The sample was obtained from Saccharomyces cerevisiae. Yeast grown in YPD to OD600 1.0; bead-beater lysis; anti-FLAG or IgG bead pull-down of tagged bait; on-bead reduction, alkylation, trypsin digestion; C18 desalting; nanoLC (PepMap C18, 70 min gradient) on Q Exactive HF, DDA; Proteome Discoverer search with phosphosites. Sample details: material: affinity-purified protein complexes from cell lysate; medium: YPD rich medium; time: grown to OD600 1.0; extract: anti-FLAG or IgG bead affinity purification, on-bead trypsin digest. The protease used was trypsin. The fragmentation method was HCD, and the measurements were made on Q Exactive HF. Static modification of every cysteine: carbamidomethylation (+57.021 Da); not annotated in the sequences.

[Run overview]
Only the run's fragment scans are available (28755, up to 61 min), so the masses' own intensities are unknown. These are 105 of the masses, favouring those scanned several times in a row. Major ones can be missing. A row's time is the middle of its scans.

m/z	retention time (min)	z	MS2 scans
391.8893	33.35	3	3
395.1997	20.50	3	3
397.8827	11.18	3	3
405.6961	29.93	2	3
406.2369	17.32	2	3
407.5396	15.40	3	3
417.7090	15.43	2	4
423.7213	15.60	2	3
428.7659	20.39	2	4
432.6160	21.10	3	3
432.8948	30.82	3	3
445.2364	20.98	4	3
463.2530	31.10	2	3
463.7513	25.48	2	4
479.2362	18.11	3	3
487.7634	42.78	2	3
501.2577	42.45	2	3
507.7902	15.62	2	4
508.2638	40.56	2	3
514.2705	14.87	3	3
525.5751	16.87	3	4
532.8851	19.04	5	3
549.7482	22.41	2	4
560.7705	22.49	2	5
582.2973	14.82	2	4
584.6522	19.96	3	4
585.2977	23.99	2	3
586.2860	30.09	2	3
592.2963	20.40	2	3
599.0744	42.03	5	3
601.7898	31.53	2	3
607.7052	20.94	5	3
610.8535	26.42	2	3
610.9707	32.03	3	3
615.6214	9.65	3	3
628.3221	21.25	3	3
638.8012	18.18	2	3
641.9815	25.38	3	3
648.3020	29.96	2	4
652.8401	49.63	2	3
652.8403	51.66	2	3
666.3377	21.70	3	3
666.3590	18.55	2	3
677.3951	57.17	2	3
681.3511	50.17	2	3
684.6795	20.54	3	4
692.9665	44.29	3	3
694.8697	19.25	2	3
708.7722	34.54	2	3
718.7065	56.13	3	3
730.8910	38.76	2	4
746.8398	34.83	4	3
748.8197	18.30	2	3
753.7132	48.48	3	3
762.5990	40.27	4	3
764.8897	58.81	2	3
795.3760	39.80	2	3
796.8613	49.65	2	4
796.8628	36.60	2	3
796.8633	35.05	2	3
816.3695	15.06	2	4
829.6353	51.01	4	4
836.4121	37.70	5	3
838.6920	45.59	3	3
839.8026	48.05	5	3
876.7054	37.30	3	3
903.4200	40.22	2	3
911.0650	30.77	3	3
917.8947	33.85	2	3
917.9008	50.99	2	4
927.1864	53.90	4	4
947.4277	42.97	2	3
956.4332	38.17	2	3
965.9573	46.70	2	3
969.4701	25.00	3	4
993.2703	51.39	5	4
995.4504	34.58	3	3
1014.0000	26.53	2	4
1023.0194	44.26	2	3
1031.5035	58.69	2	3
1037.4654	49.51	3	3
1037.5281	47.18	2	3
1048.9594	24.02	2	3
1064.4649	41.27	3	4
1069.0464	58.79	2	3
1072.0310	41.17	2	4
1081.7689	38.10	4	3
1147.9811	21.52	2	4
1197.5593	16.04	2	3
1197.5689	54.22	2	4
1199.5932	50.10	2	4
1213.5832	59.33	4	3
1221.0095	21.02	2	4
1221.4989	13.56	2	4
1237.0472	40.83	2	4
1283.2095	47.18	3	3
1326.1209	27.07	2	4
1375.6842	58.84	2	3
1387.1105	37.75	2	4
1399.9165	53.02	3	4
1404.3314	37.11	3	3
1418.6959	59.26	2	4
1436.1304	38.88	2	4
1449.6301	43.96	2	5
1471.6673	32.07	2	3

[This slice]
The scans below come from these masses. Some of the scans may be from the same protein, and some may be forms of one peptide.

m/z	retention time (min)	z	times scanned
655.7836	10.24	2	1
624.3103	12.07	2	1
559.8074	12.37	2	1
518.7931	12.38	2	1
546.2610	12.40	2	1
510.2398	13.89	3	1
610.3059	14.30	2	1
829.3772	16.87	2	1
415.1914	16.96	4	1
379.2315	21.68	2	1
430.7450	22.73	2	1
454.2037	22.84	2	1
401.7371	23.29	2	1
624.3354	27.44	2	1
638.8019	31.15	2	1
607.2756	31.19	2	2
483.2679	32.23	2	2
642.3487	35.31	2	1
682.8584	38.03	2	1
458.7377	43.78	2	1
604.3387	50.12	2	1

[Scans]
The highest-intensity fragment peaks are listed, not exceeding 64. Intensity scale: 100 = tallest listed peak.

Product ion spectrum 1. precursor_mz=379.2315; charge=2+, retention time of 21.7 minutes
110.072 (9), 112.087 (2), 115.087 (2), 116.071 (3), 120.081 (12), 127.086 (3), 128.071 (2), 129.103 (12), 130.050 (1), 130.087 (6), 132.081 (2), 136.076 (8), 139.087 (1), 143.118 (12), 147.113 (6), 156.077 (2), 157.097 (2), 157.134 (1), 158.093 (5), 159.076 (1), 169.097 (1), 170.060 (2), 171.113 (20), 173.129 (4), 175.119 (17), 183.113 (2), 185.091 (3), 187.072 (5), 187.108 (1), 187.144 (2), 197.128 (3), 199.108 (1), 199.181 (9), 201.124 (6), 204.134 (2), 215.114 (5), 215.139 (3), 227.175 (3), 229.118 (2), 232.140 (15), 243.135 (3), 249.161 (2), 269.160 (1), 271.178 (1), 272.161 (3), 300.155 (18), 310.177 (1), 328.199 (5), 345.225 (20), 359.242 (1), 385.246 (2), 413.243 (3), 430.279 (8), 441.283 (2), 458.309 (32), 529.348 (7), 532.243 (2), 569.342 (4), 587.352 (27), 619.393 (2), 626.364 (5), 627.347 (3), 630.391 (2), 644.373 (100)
Shortlist: {"LGELIGR": "near certain, 99%"}
Ions assigned: [(112.09, "imm R-NH3"), (143.12, "a(2)"), (158.09, "y(1)-NH3"), (159.08, "GE-CO internal"), (171.11, "b(2)"), (175.12, "y(1)"), (187.07, "GE internal"), (199.18, "LI-CO internal"), (215.11, "y(2)-NH3"), (215.14, "EL-CO internal"), (227.18, "LI internal"), (232.14, "y(2)"), (243.14, "EL internal"), (272.16, "a(3)"), (300.16, "b(3)"), (328.20, "y(3)-NH3"), (345.23, "y(3)"), (385.25, "a(4)"), (413.24, "b(4)"), (441.28, "y(4)-NH3"), (458.31, "y(4)"), (569.34, "y(5)-H2O"), (587.35, "y(5)"), (626.36, "y(6)-H2O"), (627.35, "y(6)-NH3"), (644.37, "y(6)")]

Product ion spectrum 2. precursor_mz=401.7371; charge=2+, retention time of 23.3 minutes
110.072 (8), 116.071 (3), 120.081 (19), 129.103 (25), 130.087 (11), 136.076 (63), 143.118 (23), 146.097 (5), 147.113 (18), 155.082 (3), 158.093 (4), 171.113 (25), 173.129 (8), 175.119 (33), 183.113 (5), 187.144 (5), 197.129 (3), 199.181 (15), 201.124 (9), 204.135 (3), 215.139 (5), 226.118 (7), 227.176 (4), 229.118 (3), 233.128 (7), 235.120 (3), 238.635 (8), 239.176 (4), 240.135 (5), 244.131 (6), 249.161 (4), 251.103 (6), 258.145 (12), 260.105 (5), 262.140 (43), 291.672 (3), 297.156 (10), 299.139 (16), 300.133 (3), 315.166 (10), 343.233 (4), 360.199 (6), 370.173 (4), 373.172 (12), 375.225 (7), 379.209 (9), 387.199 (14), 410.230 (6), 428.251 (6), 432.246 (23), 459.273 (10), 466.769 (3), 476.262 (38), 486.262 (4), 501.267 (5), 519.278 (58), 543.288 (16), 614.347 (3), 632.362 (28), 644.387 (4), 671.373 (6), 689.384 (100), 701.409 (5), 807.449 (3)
Shortlist: {"LGLSGIDK": "near certain, 99%"}
Ions assigned: [(129.10, "y(1)-H2O"), (130.09, "y(1)-NH3"), (143.12, "a(2)"), (147.11, "y(1)"), (171.11, "b(2)"), (173.13, "LS-CO internal"), (183.11, "LS-H2O internal"), (201.12, "LS internal"), (229.12, "ID internal"), (240.14, "GLS-H2O internal"), (244.13, "y(2)-H2O"), (258.15, "GLS internal"), (262.14, "y(2)"), (315.17, "GLSG internal"), (373.17, "SGID internal"), (375.23, "y(3)"), (428.25, "b(5)"), (432.25, "y(4)"), (501.27, "y(5)-H2O"), (519.28, "y(5)"), (614.35, "y(6)-H2O"), (632.36, "y(6)"), (671.37, "y(7)-H2O"), (689.38, "y(7)")]

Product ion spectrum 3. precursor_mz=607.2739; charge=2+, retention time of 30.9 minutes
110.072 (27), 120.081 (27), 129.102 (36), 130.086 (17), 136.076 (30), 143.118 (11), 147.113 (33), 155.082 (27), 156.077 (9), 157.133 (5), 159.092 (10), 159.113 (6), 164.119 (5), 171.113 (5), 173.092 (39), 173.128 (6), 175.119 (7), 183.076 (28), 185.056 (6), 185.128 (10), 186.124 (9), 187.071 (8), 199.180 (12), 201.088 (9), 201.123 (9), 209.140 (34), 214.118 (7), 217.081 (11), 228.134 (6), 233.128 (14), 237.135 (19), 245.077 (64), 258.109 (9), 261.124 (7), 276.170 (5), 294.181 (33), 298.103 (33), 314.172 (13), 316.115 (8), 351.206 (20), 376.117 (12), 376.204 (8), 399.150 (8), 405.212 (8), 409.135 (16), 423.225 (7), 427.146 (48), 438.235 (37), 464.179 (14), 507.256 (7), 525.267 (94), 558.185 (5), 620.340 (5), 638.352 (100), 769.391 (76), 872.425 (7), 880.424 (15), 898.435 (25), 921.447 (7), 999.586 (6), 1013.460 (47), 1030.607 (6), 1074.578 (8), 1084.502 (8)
Shortlist: {"EADEMLSSGFK": "near certain, 99%"}
Ions assigned: [(120.08, "imm F"), (129.10, "y(1)-H2O"), (130.09, "y(1)-NH3"), (147.11, "y(1)"), (173.09, "a(2)"), (173.13, "LS-CO internal"), (183.08, "b(2)-H2O"), (187.07, "AD internal"), (201.09, "b(2)"), (201.12, "LS internal"), (217.08, "DE-CO internal"), (245.08, "DE internal"), (276.17, "y(2)-H2O"), (294.18, "y(2)"), (298.10, "b(3)-H2O"), (316.12, "b(3)"), (351.21, "y(3)"), (376.12, "DEM internal"), (427.15, "b(4)-H2O"), (438.24, "y(4)"), (507.26, "y(5)-H2O"), (525.27, "y(5)"), (558.19, "b(5)-H2O"), (620.34, "y(6)-H2O"), (638.35, "y(6)"), (769.39, "y(7)"), (880.42, "y(8)-H2O"), (898.44, "y(8)"), (1013.46, "y(9)"), (1084.50, "y(10)")]

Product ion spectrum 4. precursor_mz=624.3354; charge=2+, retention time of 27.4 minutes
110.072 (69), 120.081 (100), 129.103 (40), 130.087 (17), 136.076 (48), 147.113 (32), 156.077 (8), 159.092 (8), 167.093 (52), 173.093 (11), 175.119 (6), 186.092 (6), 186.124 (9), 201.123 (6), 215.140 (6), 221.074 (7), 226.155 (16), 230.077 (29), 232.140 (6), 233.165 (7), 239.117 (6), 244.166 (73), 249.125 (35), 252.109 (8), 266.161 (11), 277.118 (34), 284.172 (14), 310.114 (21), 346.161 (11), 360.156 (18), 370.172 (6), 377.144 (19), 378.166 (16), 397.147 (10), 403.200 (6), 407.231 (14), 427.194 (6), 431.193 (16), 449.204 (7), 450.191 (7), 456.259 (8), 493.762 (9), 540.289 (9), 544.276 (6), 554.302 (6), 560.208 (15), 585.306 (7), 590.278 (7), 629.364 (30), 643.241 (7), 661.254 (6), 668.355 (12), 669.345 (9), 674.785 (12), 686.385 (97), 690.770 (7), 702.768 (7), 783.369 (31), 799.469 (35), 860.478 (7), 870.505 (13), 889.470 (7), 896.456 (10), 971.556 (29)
Shortlist: {"FETAIGPSGQLK": "near certain, 99%"}
Ions assigned: [(120.08, "imm F"), (129.10, "y(1)-H2O"), (130.09, "y(1)-NH3"), (147.11, "y(1)"), (173.09, "TA internal"), (249.13, "a(2)"), (277.12, "b(2)"), (360.16, "b(3)-H2O"), (370.17, "PSGQ internal"), (378.17, "b(3)"), (431.19, "b(4)-H2O"), (449.20, "b(4)"), (544.28, "b(5)-H2O"), (629.36, "y(6)"), (686.39, "y(7)"), (799.47, "y(8)"), (870.51, "y(9)"), (971.56, "y(10)")]

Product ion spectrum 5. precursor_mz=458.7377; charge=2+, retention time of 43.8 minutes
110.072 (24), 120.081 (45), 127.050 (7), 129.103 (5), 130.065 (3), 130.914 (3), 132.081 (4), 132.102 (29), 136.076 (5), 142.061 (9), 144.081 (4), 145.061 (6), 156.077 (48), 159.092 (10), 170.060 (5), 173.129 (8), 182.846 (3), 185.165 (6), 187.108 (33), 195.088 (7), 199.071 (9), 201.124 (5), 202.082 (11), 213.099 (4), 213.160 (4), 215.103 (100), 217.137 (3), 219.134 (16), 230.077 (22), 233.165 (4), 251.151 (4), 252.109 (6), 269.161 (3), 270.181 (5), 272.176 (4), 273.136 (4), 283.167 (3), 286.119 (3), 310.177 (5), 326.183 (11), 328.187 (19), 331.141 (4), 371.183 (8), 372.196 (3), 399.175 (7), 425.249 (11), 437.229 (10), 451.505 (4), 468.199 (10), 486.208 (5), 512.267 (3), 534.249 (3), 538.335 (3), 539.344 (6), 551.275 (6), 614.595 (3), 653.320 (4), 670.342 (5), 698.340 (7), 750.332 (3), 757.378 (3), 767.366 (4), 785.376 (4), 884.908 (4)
Shortlist: {"WIHGGFSL": "very likely, 95%"}
Ions assigned: [(110.07, "imm H"), (120.08, "imm F"), (132.10, "y(1)"), (159.09, "imm W"), (201.12, "y(2)-H2O"), (219.13, "y(2)"), (252.11, "HGG internal"), (272.18, "a(2)"), (399.18, "HGGF internal"), (437.23, "b(3)"), (551.28, "b(5)"), (670.34, "a(6)"), (698.34, "b(6)"), (757.38, "a(7)"), (767.37, "b(7)-H2O"), (785.38, "b(7)")]

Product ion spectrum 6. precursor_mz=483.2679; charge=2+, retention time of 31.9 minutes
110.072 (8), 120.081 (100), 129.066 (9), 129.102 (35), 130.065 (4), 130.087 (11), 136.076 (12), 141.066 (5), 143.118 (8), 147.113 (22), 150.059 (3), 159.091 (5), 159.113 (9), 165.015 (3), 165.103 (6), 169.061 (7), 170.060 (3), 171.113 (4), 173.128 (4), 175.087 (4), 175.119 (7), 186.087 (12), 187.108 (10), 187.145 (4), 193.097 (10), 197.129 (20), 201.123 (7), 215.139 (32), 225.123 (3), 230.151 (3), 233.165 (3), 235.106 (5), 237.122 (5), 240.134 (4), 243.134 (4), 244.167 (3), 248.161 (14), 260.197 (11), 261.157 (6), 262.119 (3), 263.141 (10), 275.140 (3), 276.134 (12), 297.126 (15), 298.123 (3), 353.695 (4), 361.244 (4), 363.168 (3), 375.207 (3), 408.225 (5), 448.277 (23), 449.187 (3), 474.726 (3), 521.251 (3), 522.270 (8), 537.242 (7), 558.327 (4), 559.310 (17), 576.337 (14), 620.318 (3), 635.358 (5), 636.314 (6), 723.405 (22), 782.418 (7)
Shortlist: {"ELFQSLTK": "near certain, 99%"}
Ions assigned: [(120.08, "imm F"), (129.10, "y(1)-H2O"), (130.09, "y(1)-NH3"), (147.11, "y(1)"), (173.13, "SL-CO internal"), (201.12, "SL internal"), (215.14, "a(2)"), (225.12, "b(2)-H2O"), (230.15, "y(2)-H2O"), (243.13, "b(2)"), (248.16, "y(2)"), (276.13, "FQ internal"), (353.70, "y(6)-NH3++"), (361.24, "y(3)"), (363.17, "FQS internal"), (448.28, "y(4)"), (558.33, "y(5)-H2O"), (559.31, "y(5)-NH3"), (576.34, "y(5)"), (723.41, "y(6)")]

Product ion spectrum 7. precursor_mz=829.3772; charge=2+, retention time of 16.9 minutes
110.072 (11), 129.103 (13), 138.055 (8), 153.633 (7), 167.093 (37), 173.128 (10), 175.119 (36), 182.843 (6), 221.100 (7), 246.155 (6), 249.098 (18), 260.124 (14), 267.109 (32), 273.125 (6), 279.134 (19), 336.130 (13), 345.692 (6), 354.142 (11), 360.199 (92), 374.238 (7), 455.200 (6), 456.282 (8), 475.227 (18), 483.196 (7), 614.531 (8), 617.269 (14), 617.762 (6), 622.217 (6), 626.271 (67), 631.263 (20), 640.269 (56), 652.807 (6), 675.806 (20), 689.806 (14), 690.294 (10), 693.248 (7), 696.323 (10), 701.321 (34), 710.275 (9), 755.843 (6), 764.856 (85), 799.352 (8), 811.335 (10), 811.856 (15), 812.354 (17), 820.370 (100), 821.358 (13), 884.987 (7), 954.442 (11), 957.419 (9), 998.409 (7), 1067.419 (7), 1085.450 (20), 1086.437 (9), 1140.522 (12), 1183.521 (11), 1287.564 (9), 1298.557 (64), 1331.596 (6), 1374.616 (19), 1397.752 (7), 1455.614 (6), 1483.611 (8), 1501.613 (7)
Shortlist: {"EHSFWNRPEDNAR": "near certain, 99%"}
Ions assigned: [(110.07, "imm H"), (175.12, "y(1)"), (246.16, "y(2)"), (249.10, "b(2)-H2O"), (267.11, "b(2)"), (336.13, "b(3)-H2O"), (354.14, "b(3)"), (360.20, "y(3)"), (475.23, "y(4)"), (483.20, "b(4)-H2O"), (652.81, "y(10)++"), (696.32, "y(11)++"), (701.32, "y(6)"), (755.84, "y(12)-H2O++"), (764.86, "y(12)++"), (820.37, "prec-H2O++"), (954.44, "y(8)-NH3"), (957.42, "b(7)"), (1140.52, "y(9)-NH3"), (1183.52, "b(9)"), (1287.56, "y(10)-NH3"), (1298.56, "b(10)"), (1374.62, "y(11)-NH3"), (1483.61, "b(12)")]

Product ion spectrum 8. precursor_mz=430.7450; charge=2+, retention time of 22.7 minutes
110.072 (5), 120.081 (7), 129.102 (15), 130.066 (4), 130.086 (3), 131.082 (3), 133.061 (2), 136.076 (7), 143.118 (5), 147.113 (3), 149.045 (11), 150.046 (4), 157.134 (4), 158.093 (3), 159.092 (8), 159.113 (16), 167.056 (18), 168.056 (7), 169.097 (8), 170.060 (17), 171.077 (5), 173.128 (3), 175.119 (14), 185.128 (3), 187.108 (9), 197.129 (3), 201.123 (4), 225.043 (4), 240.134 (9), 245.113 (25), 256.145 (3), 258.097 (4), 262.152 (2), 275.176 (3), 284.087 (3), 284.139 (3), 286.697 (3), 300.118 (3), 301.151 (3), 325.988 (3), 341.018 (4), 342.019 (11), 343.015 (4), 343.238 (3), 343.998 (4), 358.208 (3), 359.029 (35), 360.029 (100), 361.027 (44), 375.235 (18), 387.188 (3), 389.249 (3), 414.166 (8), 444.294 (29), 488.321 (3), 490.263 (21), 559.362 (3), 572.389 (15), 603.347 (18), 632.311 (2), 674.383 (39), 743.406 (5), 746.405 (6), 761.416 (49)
Shortlist: {"VSALDLSR": "near certain, 99%"}
Ions assigned: [(158.09, "y(1)-NH3"), (159.11, "a(2)"), (169.10, "b(2)-H2O"), (175.12, "y(1)"), (187.11, "b(2)"), (240.13, "b(3)-H2O"), (262.15, "y(2)"), (358.21, "y(3)-NH3"), (375.24, "y(3)"), (387.19, "SALD internal"), (490.26, "y(4)"), (603.35, "y(5)"), (674.38, "y(6)"), (743.41, "y(7)-H2O"), (761.42, "y(7)")]

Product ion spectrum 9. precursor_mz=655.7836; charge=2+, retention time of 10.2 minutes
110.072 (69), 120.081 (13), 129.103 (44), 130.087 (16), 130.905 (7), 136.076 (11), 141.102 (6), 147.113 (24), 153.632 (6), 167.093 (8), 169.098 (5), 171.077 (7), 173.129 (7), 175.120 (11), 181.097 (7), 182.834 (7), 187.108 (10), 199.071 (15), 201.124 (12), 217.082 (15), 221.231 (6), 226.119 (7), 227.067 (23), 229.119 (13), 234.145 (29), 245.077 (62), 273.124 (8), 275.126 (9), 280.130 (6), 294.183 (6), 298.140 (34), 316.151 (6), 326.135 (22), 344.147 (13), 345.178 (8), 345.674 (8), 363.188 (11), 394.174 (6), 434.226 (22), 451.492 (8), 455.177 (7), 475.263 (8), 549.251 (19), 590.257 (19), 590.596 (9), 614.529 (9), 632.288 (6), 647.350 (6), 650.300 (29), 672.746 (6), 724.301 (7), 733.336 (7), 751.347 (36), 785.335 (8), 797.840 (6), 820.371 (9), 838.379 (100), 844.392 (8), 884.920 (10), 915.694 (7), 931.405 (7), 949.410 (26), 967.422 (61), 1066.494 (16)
Shortlist: {"EDVESTTDAESK": "near certain, 99%"}
Ions assigned: [(129.10, "y(1)-H2O"), (130.09, "y(1)-NH3"), (147.11, "y(1)"), (201.12, "VE-CO internal"), (217.08, "a(2)"), (227.07, "b(2)-H2O"), (229.12, "VE internal"), (234.15, "y(2)"), (245.08, "b(2)"), (316.15, "a(3)"), (326.14, "b(3)-H2O"), (344.15, "b(3)"), (345.18, "y(3)-H2O"), (363.19, "y(3)"), (434.23, "y(4)"), (455.18, "b(4)-H2O"), (549.25, "y(5)"), (632.29, "y(6)-H2O"), (650.30, "y(6)"), (733.34, "y(7)-H2O"), (751.35, "y(7)"), (820.37, "y(8)-H2O"), (838.38, "y(8)"), (949.41, "y(9)-H2O"), (967.42, "y(9)"), (1066.49, "y(10)")]

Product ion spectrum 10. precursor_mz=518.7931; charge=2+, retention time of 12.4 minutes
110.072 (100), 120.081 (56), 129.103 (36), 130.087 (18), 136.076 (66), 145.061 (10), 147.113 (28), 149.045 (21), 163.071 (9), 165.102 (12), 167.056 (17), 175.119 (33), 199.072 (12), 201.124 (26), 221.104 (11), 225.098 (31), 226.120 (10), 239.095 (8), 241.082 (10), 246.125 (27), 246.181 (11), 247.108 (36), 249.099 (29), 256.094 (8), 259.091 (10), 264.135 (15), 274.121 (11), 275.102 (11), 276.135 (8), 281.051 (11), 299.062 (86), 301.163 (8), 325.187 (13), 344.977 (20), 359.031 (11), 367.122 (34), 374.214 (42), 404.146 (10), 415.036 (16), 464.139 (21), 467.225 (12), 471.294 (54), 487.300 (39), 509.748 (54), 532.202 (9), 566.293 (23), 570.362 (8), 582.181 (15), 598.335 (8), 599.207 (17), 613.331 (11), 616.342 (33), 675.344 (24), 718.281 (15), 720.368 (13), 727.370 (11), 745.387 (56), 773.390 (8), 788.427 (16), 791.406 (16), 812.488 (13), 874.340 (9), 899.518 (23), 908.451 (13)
Shortlist: {"HSIEVPGAVK": "near certain, 99%"}
Ions assigned: [(110.07, "imm H"), (129.10, "y(1)-H2O"), (130.09, "y(1)-NH3"), (147.11, "y(1)"), (225.10, "b(2)"), (226.12, "PGA internal"), (246.18, "y(2)"), (325.19, "VPGA internal"), (467.23, "b(4)"), (471.29, "y(5)"), (566.29, "b(5)"), (570.36, "y(6)"), (720.37, "b(7)"), (773.39, "b(8)-H2O"), (791.41, "b(8)"), (812.49, "y(8)"), (899.52, "y(9)")]

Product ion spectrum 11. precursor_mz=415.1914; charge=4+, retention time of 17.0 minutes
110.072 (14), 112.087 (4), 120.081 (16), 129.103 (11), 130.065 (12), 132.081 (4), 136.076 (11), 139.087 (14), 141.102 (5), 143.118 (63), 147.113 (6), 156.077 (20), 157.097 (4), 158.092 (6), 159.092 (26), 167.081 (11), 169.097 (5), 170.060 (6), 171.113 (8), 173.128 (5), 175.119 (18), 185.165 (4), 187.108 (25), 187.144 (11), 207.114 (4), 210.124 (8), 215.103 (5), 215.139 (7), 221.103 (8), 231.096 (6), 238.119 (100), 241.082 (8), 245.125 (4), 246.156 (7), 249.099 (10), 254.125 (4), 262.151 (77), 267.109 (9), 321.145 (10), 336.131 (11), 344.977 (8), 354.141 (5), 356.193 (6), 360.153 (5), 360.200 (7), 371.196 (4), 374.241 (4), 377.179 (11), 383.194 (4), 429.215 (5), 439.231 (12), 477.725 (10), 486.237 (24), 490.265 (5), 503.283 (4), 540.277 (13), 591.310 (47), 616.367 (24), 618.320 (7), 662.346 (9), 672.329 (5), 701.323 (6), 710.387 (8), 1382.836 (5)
The same neutral mass as scan 7, at another charge and at about the same time. Shared peaks include scan 7's b(2), b(3), y(1), y(2), y(3) and y(6).
Shortlist: {"EHSFWNRPEDNAR": "near certain, 99%"}
Ions assigned: [(110.07, "imm H"), (112.09, "imm R-NH3"), (120.08, "imm F"), (158.09, "y(1)-NH3"), (159.09, "imm W"), (175.12, "y(1)"), (238.12, "y(4)++"), (246.16, "y(2)"), (249.10, "b(2)-H2O"), (267.11, "b(2)"), (336.13, "b(3)-H2O"), (354.14, "b(3)"), (360.20, "y(3)"), (429.22, "y(7)++"), (477.73, "y(8)-NH3++"), (486.24, "y(8)++"), (701.32, "y(6)")]

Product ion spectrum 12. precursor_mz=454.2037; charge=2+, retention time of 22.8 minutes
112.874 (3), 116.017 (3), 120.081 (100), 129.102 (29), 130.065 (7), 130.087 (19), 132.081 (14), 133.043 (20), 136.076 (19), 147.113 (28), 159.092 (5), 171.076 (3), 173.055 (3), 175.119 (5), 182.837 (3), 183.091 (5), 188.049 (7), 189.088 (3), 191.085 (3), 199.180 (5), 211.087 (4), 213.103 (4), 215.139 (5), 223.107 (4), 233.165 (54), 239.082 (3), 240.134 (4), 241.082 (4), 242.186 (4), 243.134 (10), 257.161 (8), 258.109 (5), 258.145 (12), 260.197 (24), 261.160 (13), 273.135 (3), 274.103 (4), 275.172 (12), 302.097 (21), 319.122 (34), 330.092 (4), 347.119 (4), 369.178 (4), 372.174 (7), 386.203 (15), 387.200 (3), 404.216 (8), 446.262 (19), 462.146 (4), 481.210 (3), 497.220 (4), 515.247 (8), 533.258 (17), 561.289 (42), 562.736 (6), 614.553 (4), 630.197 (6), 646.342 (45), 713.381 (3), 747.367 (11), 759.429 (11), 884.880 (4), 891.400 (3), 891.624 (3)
Shortlist: {"CWDGELK": "near certain, 99%"}
Ions assigned: [(129.10, "y(1)-H2O"), (130.09, "y(1)-NH3"), (133.04, "a(1)"), (147.11, "y(1)"), (159.09, "imm W"), (242.19, "y(2)-H2O"), (260.20, "y(2)"), (302.10, "DGE internal"), (319.12, "a(2)"), (347.12, "b(2)"), (446.26, "y(4)"), (462.15, "b(3)"), (561.29, "y(5)"), (630.20, "b(5)-H2O"), (747.37, "y(6)")]

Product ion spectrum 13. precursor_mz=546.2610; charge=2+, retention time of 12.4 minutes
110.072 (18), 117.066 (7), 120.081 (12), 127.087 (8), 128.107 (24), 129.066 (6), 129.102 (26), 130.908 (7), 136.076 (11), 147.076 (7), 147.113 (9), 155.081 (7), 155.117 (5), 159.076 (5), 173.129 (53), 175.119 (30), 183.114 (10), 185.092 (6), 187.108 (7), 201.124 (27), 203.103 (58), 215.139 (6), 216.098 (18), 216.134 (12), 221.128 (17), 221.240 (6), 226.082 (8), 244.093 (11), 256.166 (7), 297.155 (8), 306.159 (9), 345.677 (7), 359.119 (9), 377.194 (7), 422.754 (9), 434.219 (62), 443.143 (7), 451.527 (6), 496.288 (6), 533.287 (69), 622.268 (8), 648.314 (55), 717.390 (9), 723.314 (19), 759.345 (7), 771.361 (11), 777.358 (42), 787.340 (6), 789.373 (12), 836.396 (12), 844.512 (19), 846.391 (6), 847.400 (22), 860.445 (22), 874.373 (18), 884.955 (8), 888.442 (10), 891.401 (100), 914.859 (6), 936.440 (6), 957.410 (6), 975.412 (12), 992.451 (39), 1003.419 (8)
Shortlist: {"VTNEDVGAMR": "near certain, 99%"}
Ions assigned: [(129.07, "GA internal"), (173.13, "a(2)"), (175.12, "y(1)"), (183.11, "b(2)-H2O"), (201.12, "b(2)"), (216.10, "TN internal"), (226.08, "NE-H2O internal"), (244.09, "NE internal"), (297.16, "b(3)-H2O"), (306.16, "y(2)"), (359.12, "NED internal"), (377.19, "y(3)"), (434.22, "y(4)"), (533.29, "y(5)"), (648.31, "y(6)"), (759.35, "y(7)-H2O"), (777.36, "y(7)"), (874.37, "y(8)-NH3"), (891.40, "y(8)"), (992.45, "y(9)")]

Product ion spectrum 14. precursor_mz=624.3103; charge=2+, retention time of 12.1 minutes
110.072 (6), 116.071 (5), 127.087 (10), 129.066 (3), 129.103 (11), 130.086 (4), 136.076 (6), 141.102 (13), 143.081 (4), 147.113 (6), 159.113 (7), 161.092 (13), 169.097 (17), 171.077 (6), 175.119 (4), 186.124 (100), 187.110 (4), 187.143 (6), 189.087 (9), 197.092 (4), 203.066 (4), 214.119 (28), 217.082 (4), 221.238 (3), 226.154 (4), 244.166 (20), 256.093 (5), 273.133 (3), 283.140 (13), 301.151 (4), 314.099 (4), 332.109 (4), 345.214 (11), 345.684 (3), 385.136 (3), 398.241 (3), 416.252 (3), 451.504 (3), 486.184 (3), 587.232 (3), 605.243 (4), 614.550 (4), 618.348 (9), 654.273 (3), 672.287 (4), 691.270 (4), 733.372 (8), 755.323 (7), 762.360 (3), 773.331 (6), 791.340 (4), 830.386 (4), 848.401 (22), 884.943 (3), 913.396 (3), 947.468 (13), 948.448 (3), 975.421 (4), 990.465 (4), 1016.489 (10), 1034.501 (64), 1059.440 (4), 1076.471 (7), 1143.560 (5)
Shortlist: {"NVSVDDTTATPK": "near certain, 99%"}
Ions assigned: [(129.10, "y(1)-H2O"), (130.09, "y(1)-NH3"), (147.11, "y(1)"), (186.12, "a(2)"), (189.09, "DT-CO internal"), (197.09, "b(2)-NH3"), (214.12, "b(2)"), (217.08, "DT internal"), (226.15, "y(2)-H2O"), (244.17, "y(2)"), (283.14, "b(3)-H2O"), (301.15, "b(3)"), (314.10, "DDT-H2O internal"), (332.11, "DDT internal"), (345.21, "y(3)"), (398.24, "y(4)-H2O"), (416.25, "y(4)"), (618.35, "y(6)"), (733.37, "y(7)"), (830.39, "y(8)-H2O"), (848.40, "y(8)"), (947.47, "y(9)"), (1016.49, "y(10)-H2O"), (1034.50, "y(10)")]

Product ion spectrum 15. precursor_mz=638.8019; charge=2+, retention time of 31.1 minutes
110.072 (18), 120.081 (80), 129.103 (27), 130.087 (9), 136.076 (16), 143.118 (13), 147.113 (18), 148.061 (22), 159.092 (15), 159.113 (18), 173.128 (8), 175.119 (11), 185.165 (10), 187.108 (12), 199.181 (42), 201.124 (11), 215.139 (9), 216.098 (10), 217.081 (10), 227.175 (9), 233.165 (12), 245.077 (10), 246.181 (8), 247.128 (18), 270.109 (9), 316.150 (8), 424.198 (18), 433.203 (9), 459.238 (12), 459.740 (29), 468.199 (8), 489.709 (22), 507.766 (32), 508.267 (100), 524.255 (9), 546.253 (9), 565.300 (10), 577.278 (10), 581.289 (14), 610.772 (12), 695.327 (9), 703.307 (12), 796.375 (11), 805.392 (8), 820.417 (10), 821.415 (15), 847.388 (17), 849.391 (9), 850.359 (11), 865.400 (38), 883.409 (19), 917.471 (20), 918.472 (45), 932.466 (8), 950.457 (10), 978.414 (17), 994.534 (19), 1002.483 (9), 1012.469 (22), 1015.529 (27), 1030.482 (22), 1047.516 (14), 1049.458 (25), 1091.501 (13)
Shortlist: {"VHACIGGTSFVE": "near certain, 99%"}
Ions assigned: [(110.07, "imm H"), (120.08, "imm F"), (148.06, "y(1)"), (216.10, "GGT internal"), (247.13, "y(2)"), (433.20, "b(9)-H2O++"), (468.20, "b(4)"), (581.29, "b(5)"), (695.33, "b(7)"), (796.38, "b(8)"), (865.40, "b(9)-H2O"), (883.41, "b(9)"), (1002.48, "a(10)"), (1012.47, "b(10)-H2O"), (1030.48, "b(10)")]

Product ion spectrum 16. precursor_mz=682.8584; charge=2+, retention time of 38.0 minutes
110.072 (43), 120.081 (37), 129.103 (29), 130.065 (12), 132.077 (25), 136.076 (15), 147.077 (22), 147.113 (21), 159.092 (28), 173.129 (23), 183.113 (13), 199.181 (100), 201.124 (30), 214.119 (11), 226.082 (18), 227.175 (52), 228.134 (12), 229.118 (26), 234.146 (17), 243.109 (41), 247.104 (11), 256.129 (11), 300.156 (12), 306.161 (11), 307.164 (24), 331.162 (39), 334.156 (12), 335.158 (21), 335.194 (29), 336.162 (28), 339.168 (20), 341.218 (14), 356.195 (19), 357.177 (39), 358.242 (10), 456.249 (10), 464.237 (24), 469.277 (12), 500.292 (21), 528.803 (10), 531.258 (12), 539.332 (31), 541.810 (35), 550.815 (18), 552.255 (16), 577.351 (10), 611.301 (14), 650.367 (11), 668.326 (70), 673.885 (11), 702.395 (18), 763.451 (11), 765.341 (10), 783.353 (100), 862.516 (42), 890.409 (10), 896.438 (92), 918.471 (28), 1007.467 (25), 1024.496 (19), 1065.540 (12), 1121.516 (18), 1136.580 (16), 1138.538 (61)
Shortlist: {"LLNQLDGFETSK": "near certain, 99%"}
Ions assigned: [(120.08, "imm F"), (129.10, "y(1)-H2O"), (147.11, "y(1)"), (199.18, "a(2)"), (201.12, "LD-CO internal"), (227.18, "b(2)"), (228.13, "LN internal"), (229.12, "LD internal"), (234.15, "y(2)"), (243.11, "NQ internal"), (335.19, "y(3)"), (341.22, "b(3)"), (356.20, "LNQ internal"), (357.18, "QLD internal"), (464.24, "y(4)"), (469.28, "b(4)"), (611.30, "y(5)"), (668.33, "y(6)"), (765.34, "y(7)-H2O"), (783.35, "y(7)"), (896.44, "y(8)"), (1007.47, "y(9)-NH3"), (1024.50, "y(9)"), (1121.52, "y(10)-NH3"), (1138.54, "y(10)")]

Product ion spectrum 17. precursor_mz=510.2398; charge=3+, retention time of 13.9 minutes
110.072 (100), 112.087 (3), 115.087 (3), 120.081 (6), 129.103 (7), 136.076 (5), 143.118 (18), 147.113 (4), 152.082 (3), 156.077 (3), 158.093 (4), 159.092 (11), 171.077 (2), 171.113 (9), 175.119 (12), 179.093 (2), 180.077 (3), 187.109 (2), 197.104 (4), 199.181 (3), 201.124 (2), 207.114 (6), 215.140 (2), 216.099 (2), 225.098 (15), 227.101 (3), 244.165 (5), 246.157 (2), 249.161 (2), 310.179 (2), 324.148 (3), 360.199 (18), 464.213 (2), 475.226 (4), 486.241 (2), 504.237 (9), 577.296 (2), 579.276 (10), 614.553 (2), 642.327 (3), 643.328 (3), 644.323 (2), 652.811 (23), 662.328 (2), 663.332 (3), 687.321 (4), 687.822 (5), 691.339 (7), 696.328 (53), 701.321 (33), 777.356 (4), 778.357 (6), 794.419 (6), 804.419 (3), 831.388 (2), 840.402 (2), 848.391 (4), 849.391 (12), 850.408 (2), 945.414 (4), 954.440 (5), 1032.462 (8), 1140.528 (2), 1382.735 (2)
Relative to scan 11, the neutral mass is about 129.04 Da lighter. Recurring here: that scan's y(1), y(2), y(3), y(6) and y(8)++. Shifted by that mass: scan 11's b(3) to 225.10 (b(2) here).
Shortlist: {"HSFWNRPEDNAR": "near certain, 99%"}
Ions assigned: [(110.07, "imm H"), (112.09, "imm R-NH3"), (120.08, "imm F"), (158.09, "y(1)-NH3"), (159.09, "imm W"), (175.12, "y(1)"), (197.10, "a(2)"), (225.10, "b(2)"), (227.10, "PE internal"), (246.16, "y(2)"), (360.20, "y(3)"), (475.23, "y(4)"), (486.24, "y(8)++"), (504.24, "prec-H2O+++"), (579.28, "y(9)++"), (652.81, "y(10)++"), (687.32, "y(11)-H2O++"), (687.82, "y(11)-H2O++ isotope"), (696.33, "y(11)++"), (701.32, "y(6)"), (840.40, "y(7)-NH3"), (954.44, "y(8)-NH3"), (1140.53, "y(9)-NH3")]

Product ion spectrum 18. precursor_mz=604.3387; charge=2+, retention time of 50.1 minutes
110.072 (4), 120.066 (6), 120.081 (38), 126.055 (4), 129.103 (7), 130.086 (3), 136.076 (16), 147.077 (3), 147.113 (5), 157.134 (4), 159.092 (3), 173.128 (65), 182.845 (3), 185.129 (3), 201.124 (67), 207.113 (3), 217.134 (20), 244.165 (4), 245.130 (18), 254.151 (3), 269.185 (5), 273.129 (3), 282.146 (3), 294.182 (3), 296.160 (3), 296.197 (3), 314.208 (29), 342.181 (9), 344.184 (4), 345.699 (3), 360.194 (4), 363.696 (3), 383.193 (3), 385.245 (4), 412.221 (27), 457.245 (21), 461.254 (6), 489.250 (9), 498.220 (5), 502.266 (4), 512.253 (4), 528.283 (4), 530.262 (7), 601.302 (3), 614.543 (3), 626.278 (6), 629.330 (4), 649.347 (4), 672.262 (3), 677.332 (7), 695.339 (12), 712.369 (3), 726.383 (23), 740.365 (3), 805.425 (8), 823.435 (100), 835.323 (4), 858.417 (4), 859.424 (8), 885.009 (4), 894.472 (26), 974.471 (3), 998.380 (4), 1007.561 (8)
Shortlist: {"SLLAPPTSFFK": "near certain, 99%"}
Ions assigned: [(120.08, "imm F"), (129.10, "y(1)-H2O"), (130.09, "y(1)-NH3"), (147.11, "y(1)"), (157.13, "LA-CO internal"), (173.13, "a(2)"), (185.13, "LA internal"), (201.12, "b(2)"), (294.18, "y(2)"), (296.16, "PPT internal"), (296.20, "b(3)-H2O"), (314.21, "b(3)"), (363.70, "y(6)++"), (383.19, "PPTS internal"), (385.25, "b(4)"), (412.22, "y(7)++"), (528.28, "y(4)"), (530.26, "PPTSF internal"), (629.33, "y(5)"), (677.33, "PPTSFF internal"), (726.38, "y(6)"), (805.43, "y(7)-H2O"), (823.44, "y(7)"), (894.47, "y(8)"), (1007.56, "y(9)")]

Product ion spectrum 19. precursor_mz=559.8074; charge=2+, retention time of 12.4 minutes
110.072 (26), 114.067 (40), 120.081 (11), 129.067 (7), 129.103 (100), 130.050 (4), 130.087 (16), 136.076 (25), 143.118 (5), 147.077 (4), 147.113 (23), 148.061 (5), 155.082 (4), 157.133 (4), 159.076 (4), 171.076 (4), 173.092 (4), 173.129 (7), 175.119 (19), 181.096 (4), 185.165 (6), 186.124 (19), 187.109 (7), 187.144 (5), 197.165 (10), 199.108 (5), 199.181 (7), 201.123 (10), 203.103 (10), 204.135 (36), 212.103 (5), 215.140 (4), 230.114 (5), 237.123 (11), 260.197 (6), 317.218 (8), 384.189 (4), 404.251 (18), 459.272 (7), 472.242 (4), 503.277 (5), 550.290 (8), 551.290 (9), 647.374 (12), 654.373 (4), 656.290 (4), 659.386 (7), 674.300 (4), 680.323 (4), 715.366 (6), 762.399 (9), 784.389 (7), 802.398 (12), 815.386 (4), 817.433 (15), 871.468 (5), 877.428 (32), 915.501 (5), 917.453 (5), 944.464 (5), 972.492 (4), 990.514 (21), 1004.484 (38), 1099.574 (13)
Shortlist: {"KIDDSGVSIGK": "near certain, 99%"}
Ions assigned: [(129.10, "y(1)-H2O"), (130.09, "y(1)-NH3"), (147.11, "y(1)"), (186.12, "y(2)-H2O"), (187.11, "y(2)-NH3"), (204.14, "y(2)"), (317.22, "y(3)"), (404.25, "y(4)"), (472.24, "b(4)"), (551.29, "prec-NH3++"), (647.37, "y(7)"), (715.37, "b(7)"), (762.40, "y(8)"), (784.39, "b(8)-H2O"), (802.40, "b(8)"), (877.43, "y(9)"), (972.49, "b(10)"), (990.51, "y(10)")]

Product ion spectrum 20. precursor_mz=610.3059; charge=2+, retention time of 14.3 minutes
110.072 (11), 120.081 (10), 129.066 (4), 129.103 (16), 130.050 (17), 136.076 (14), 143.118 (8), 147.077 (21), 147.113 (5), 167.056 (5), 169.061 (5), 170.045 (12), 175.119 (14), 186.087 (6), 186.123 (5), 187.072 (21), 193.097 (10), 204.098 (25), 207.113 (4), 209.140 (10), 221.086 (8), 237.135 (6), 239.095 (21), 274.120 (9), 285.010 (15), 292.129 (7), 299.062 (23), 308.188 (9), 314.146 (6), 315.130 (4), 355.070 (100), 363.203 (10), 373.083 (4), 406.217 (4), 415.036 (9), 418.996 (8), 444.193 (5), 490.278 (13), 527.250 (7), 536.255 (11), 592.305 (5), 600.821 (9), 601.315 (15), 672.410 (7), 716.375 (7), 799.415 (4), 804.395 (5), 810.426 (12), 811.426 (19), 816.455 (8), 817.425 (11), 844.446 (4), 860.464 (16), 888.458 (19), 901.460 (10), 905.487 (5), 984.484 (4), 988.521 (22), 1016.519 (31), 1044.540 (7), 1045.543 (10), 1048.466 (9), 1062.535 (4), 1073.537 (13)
Shortlist: {"GYLRPETAQGQ": "near certain, 99%"}
Ions assigned: [(129.07, "y(1)-H2O"), (130.05, "y(1)-NH3"), (136.08, "imm Y"), (147.08, "y(1)"), (186.09, "y(2)-H2O"), (187.07, "y(2)-NH3"), (193.10, "a(2)"), (204.10, "y(2)"), (314.15, "y(3)-H2O"), (315.13, "y(3)-NH3"), (490.28, "b(4)"), (527.25, "PETAQ internal"), (716.38, "b(6)"), (799.42, "b(7)-H2O"), (817.43, "b(7)"), (860.46, "a(8)"), (888.46, "b(8)"), (988.52, "a(9)"), (1016.52, "b(9)"), (1045.54, "a(10)"), (1073.54, "b(10)")]

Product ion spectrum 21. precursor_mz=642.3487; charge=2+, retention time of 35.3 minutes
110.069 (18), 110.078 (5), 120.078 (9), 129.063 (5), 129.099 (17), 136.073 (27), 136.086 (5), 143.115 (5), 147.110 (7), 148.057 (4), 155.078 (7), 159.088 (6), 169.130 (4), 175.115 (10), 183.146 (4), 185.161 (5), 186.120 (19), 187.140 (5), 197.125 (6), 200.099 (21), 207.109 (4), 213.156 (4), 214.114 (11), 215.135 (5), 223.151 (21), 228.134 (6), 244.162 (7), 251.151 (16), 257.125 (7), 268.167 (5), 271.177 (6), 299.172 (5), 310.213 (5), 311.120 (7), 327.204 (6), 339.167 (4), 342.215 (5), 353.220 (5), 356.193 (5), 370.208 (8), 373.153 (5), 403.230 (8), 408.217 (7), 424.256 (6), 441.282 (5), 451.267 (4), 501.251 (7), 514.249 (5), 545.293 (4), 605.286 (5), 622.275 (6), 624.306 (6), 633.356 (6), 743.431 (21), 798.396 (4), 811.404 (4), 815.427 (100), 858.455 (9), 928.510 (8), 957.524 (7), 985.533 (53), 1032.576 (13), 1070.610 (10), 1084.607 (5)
Shortlist: {"GAAVGLPLSDVER": "near certain, 99%"}
Ions assigned: [(228.13, "AVG internal"), (268.17, "GLP internal"), (271.18, "a(4)"), (299.17, "b(4)"), (356.19, "b(5)"), (403.23, "y(3)"), (408.22, "y(7)++"), (451.27, "b(6)-H2O"), (605.29, "y(5)"), (798.40, "y(7)-NH3"), (815.43, "y(7)"), (928.51, "y(8)"), (985.53, "y(9)"), (1084.61, "y(10)")]

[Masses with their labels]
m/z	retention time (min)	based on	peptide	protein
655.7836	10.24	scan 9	EDVESTTDAESK	MRPL11
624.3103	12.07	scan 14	NVSVDDTTATPK	CDC33
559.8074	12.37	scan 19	KIDDSGVSIGK	GRS1
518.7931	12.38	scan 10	HSIEVPGAVK	GPP1
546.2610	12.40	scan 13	VTNEDVGAMR	TIF1
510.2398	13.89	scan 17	HSFWNRPEDNAR	GRS1
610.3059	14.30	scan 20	GYLRPETAQGQ	GRS1
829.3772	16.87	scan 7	EHSFWNRPEDNAR	GRS1
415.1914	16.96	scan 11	EHSFWNRPEDNAR	GRS1
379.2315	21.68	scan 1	LGELIGR	ARG4
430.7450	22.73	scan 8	VSALDLSR	RPS17B (or a close relative)
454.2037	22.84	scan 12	CWDGELK	GRS1
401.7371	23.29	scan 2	LGLSGIDK	ARG4
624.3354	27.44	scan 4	FETAIGPSGQLK	GRS1
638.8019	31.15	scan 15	VHACIGGTSFVE	TIF1
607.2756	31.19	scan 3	EADEMLSSGFK	TIF1
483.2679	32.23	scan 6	ELFQSLTK	SSH1
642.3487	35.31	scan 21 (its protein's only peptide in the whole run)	GAAVGLPLSDVER	ADE16 (rests on one peptide)
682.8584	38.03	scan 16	LLNQLDGFETSK	RPT6
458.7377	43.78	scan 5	WIHGGFSL	PRC1
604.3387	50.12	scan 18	SLLAPPTSFFK	SSH1

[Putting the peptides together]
- Scans 1 and 2: 2 peptides of Argininosuccinate lyase (ARG4, P04076). These scans cover residues 96-102 and 403-410 of its 463 residues.
- Scans 3, 13 and 15: 3 peptides of ATP-dependent RNA helicase eIF4A (TIF1, P10081). These scans cover residues 121-132, 171-181 and 364-373 of its 395 residues.
- Scans 4, 7, 11, 12, 17, 19 and 20: 6 peptides of Glycine--tRNA ligase 1, mitochondrial (GRS1, P38088). These scans cover residues 234-256, 397-403, 545-557 and 601-611 of its 690 residues.
- Scans 6 and 18: 2 peptides of Sec sixty-one protein homolog (SSH1, P38353). These scans cover residues 114-121 and 348-358 of its 490 residues.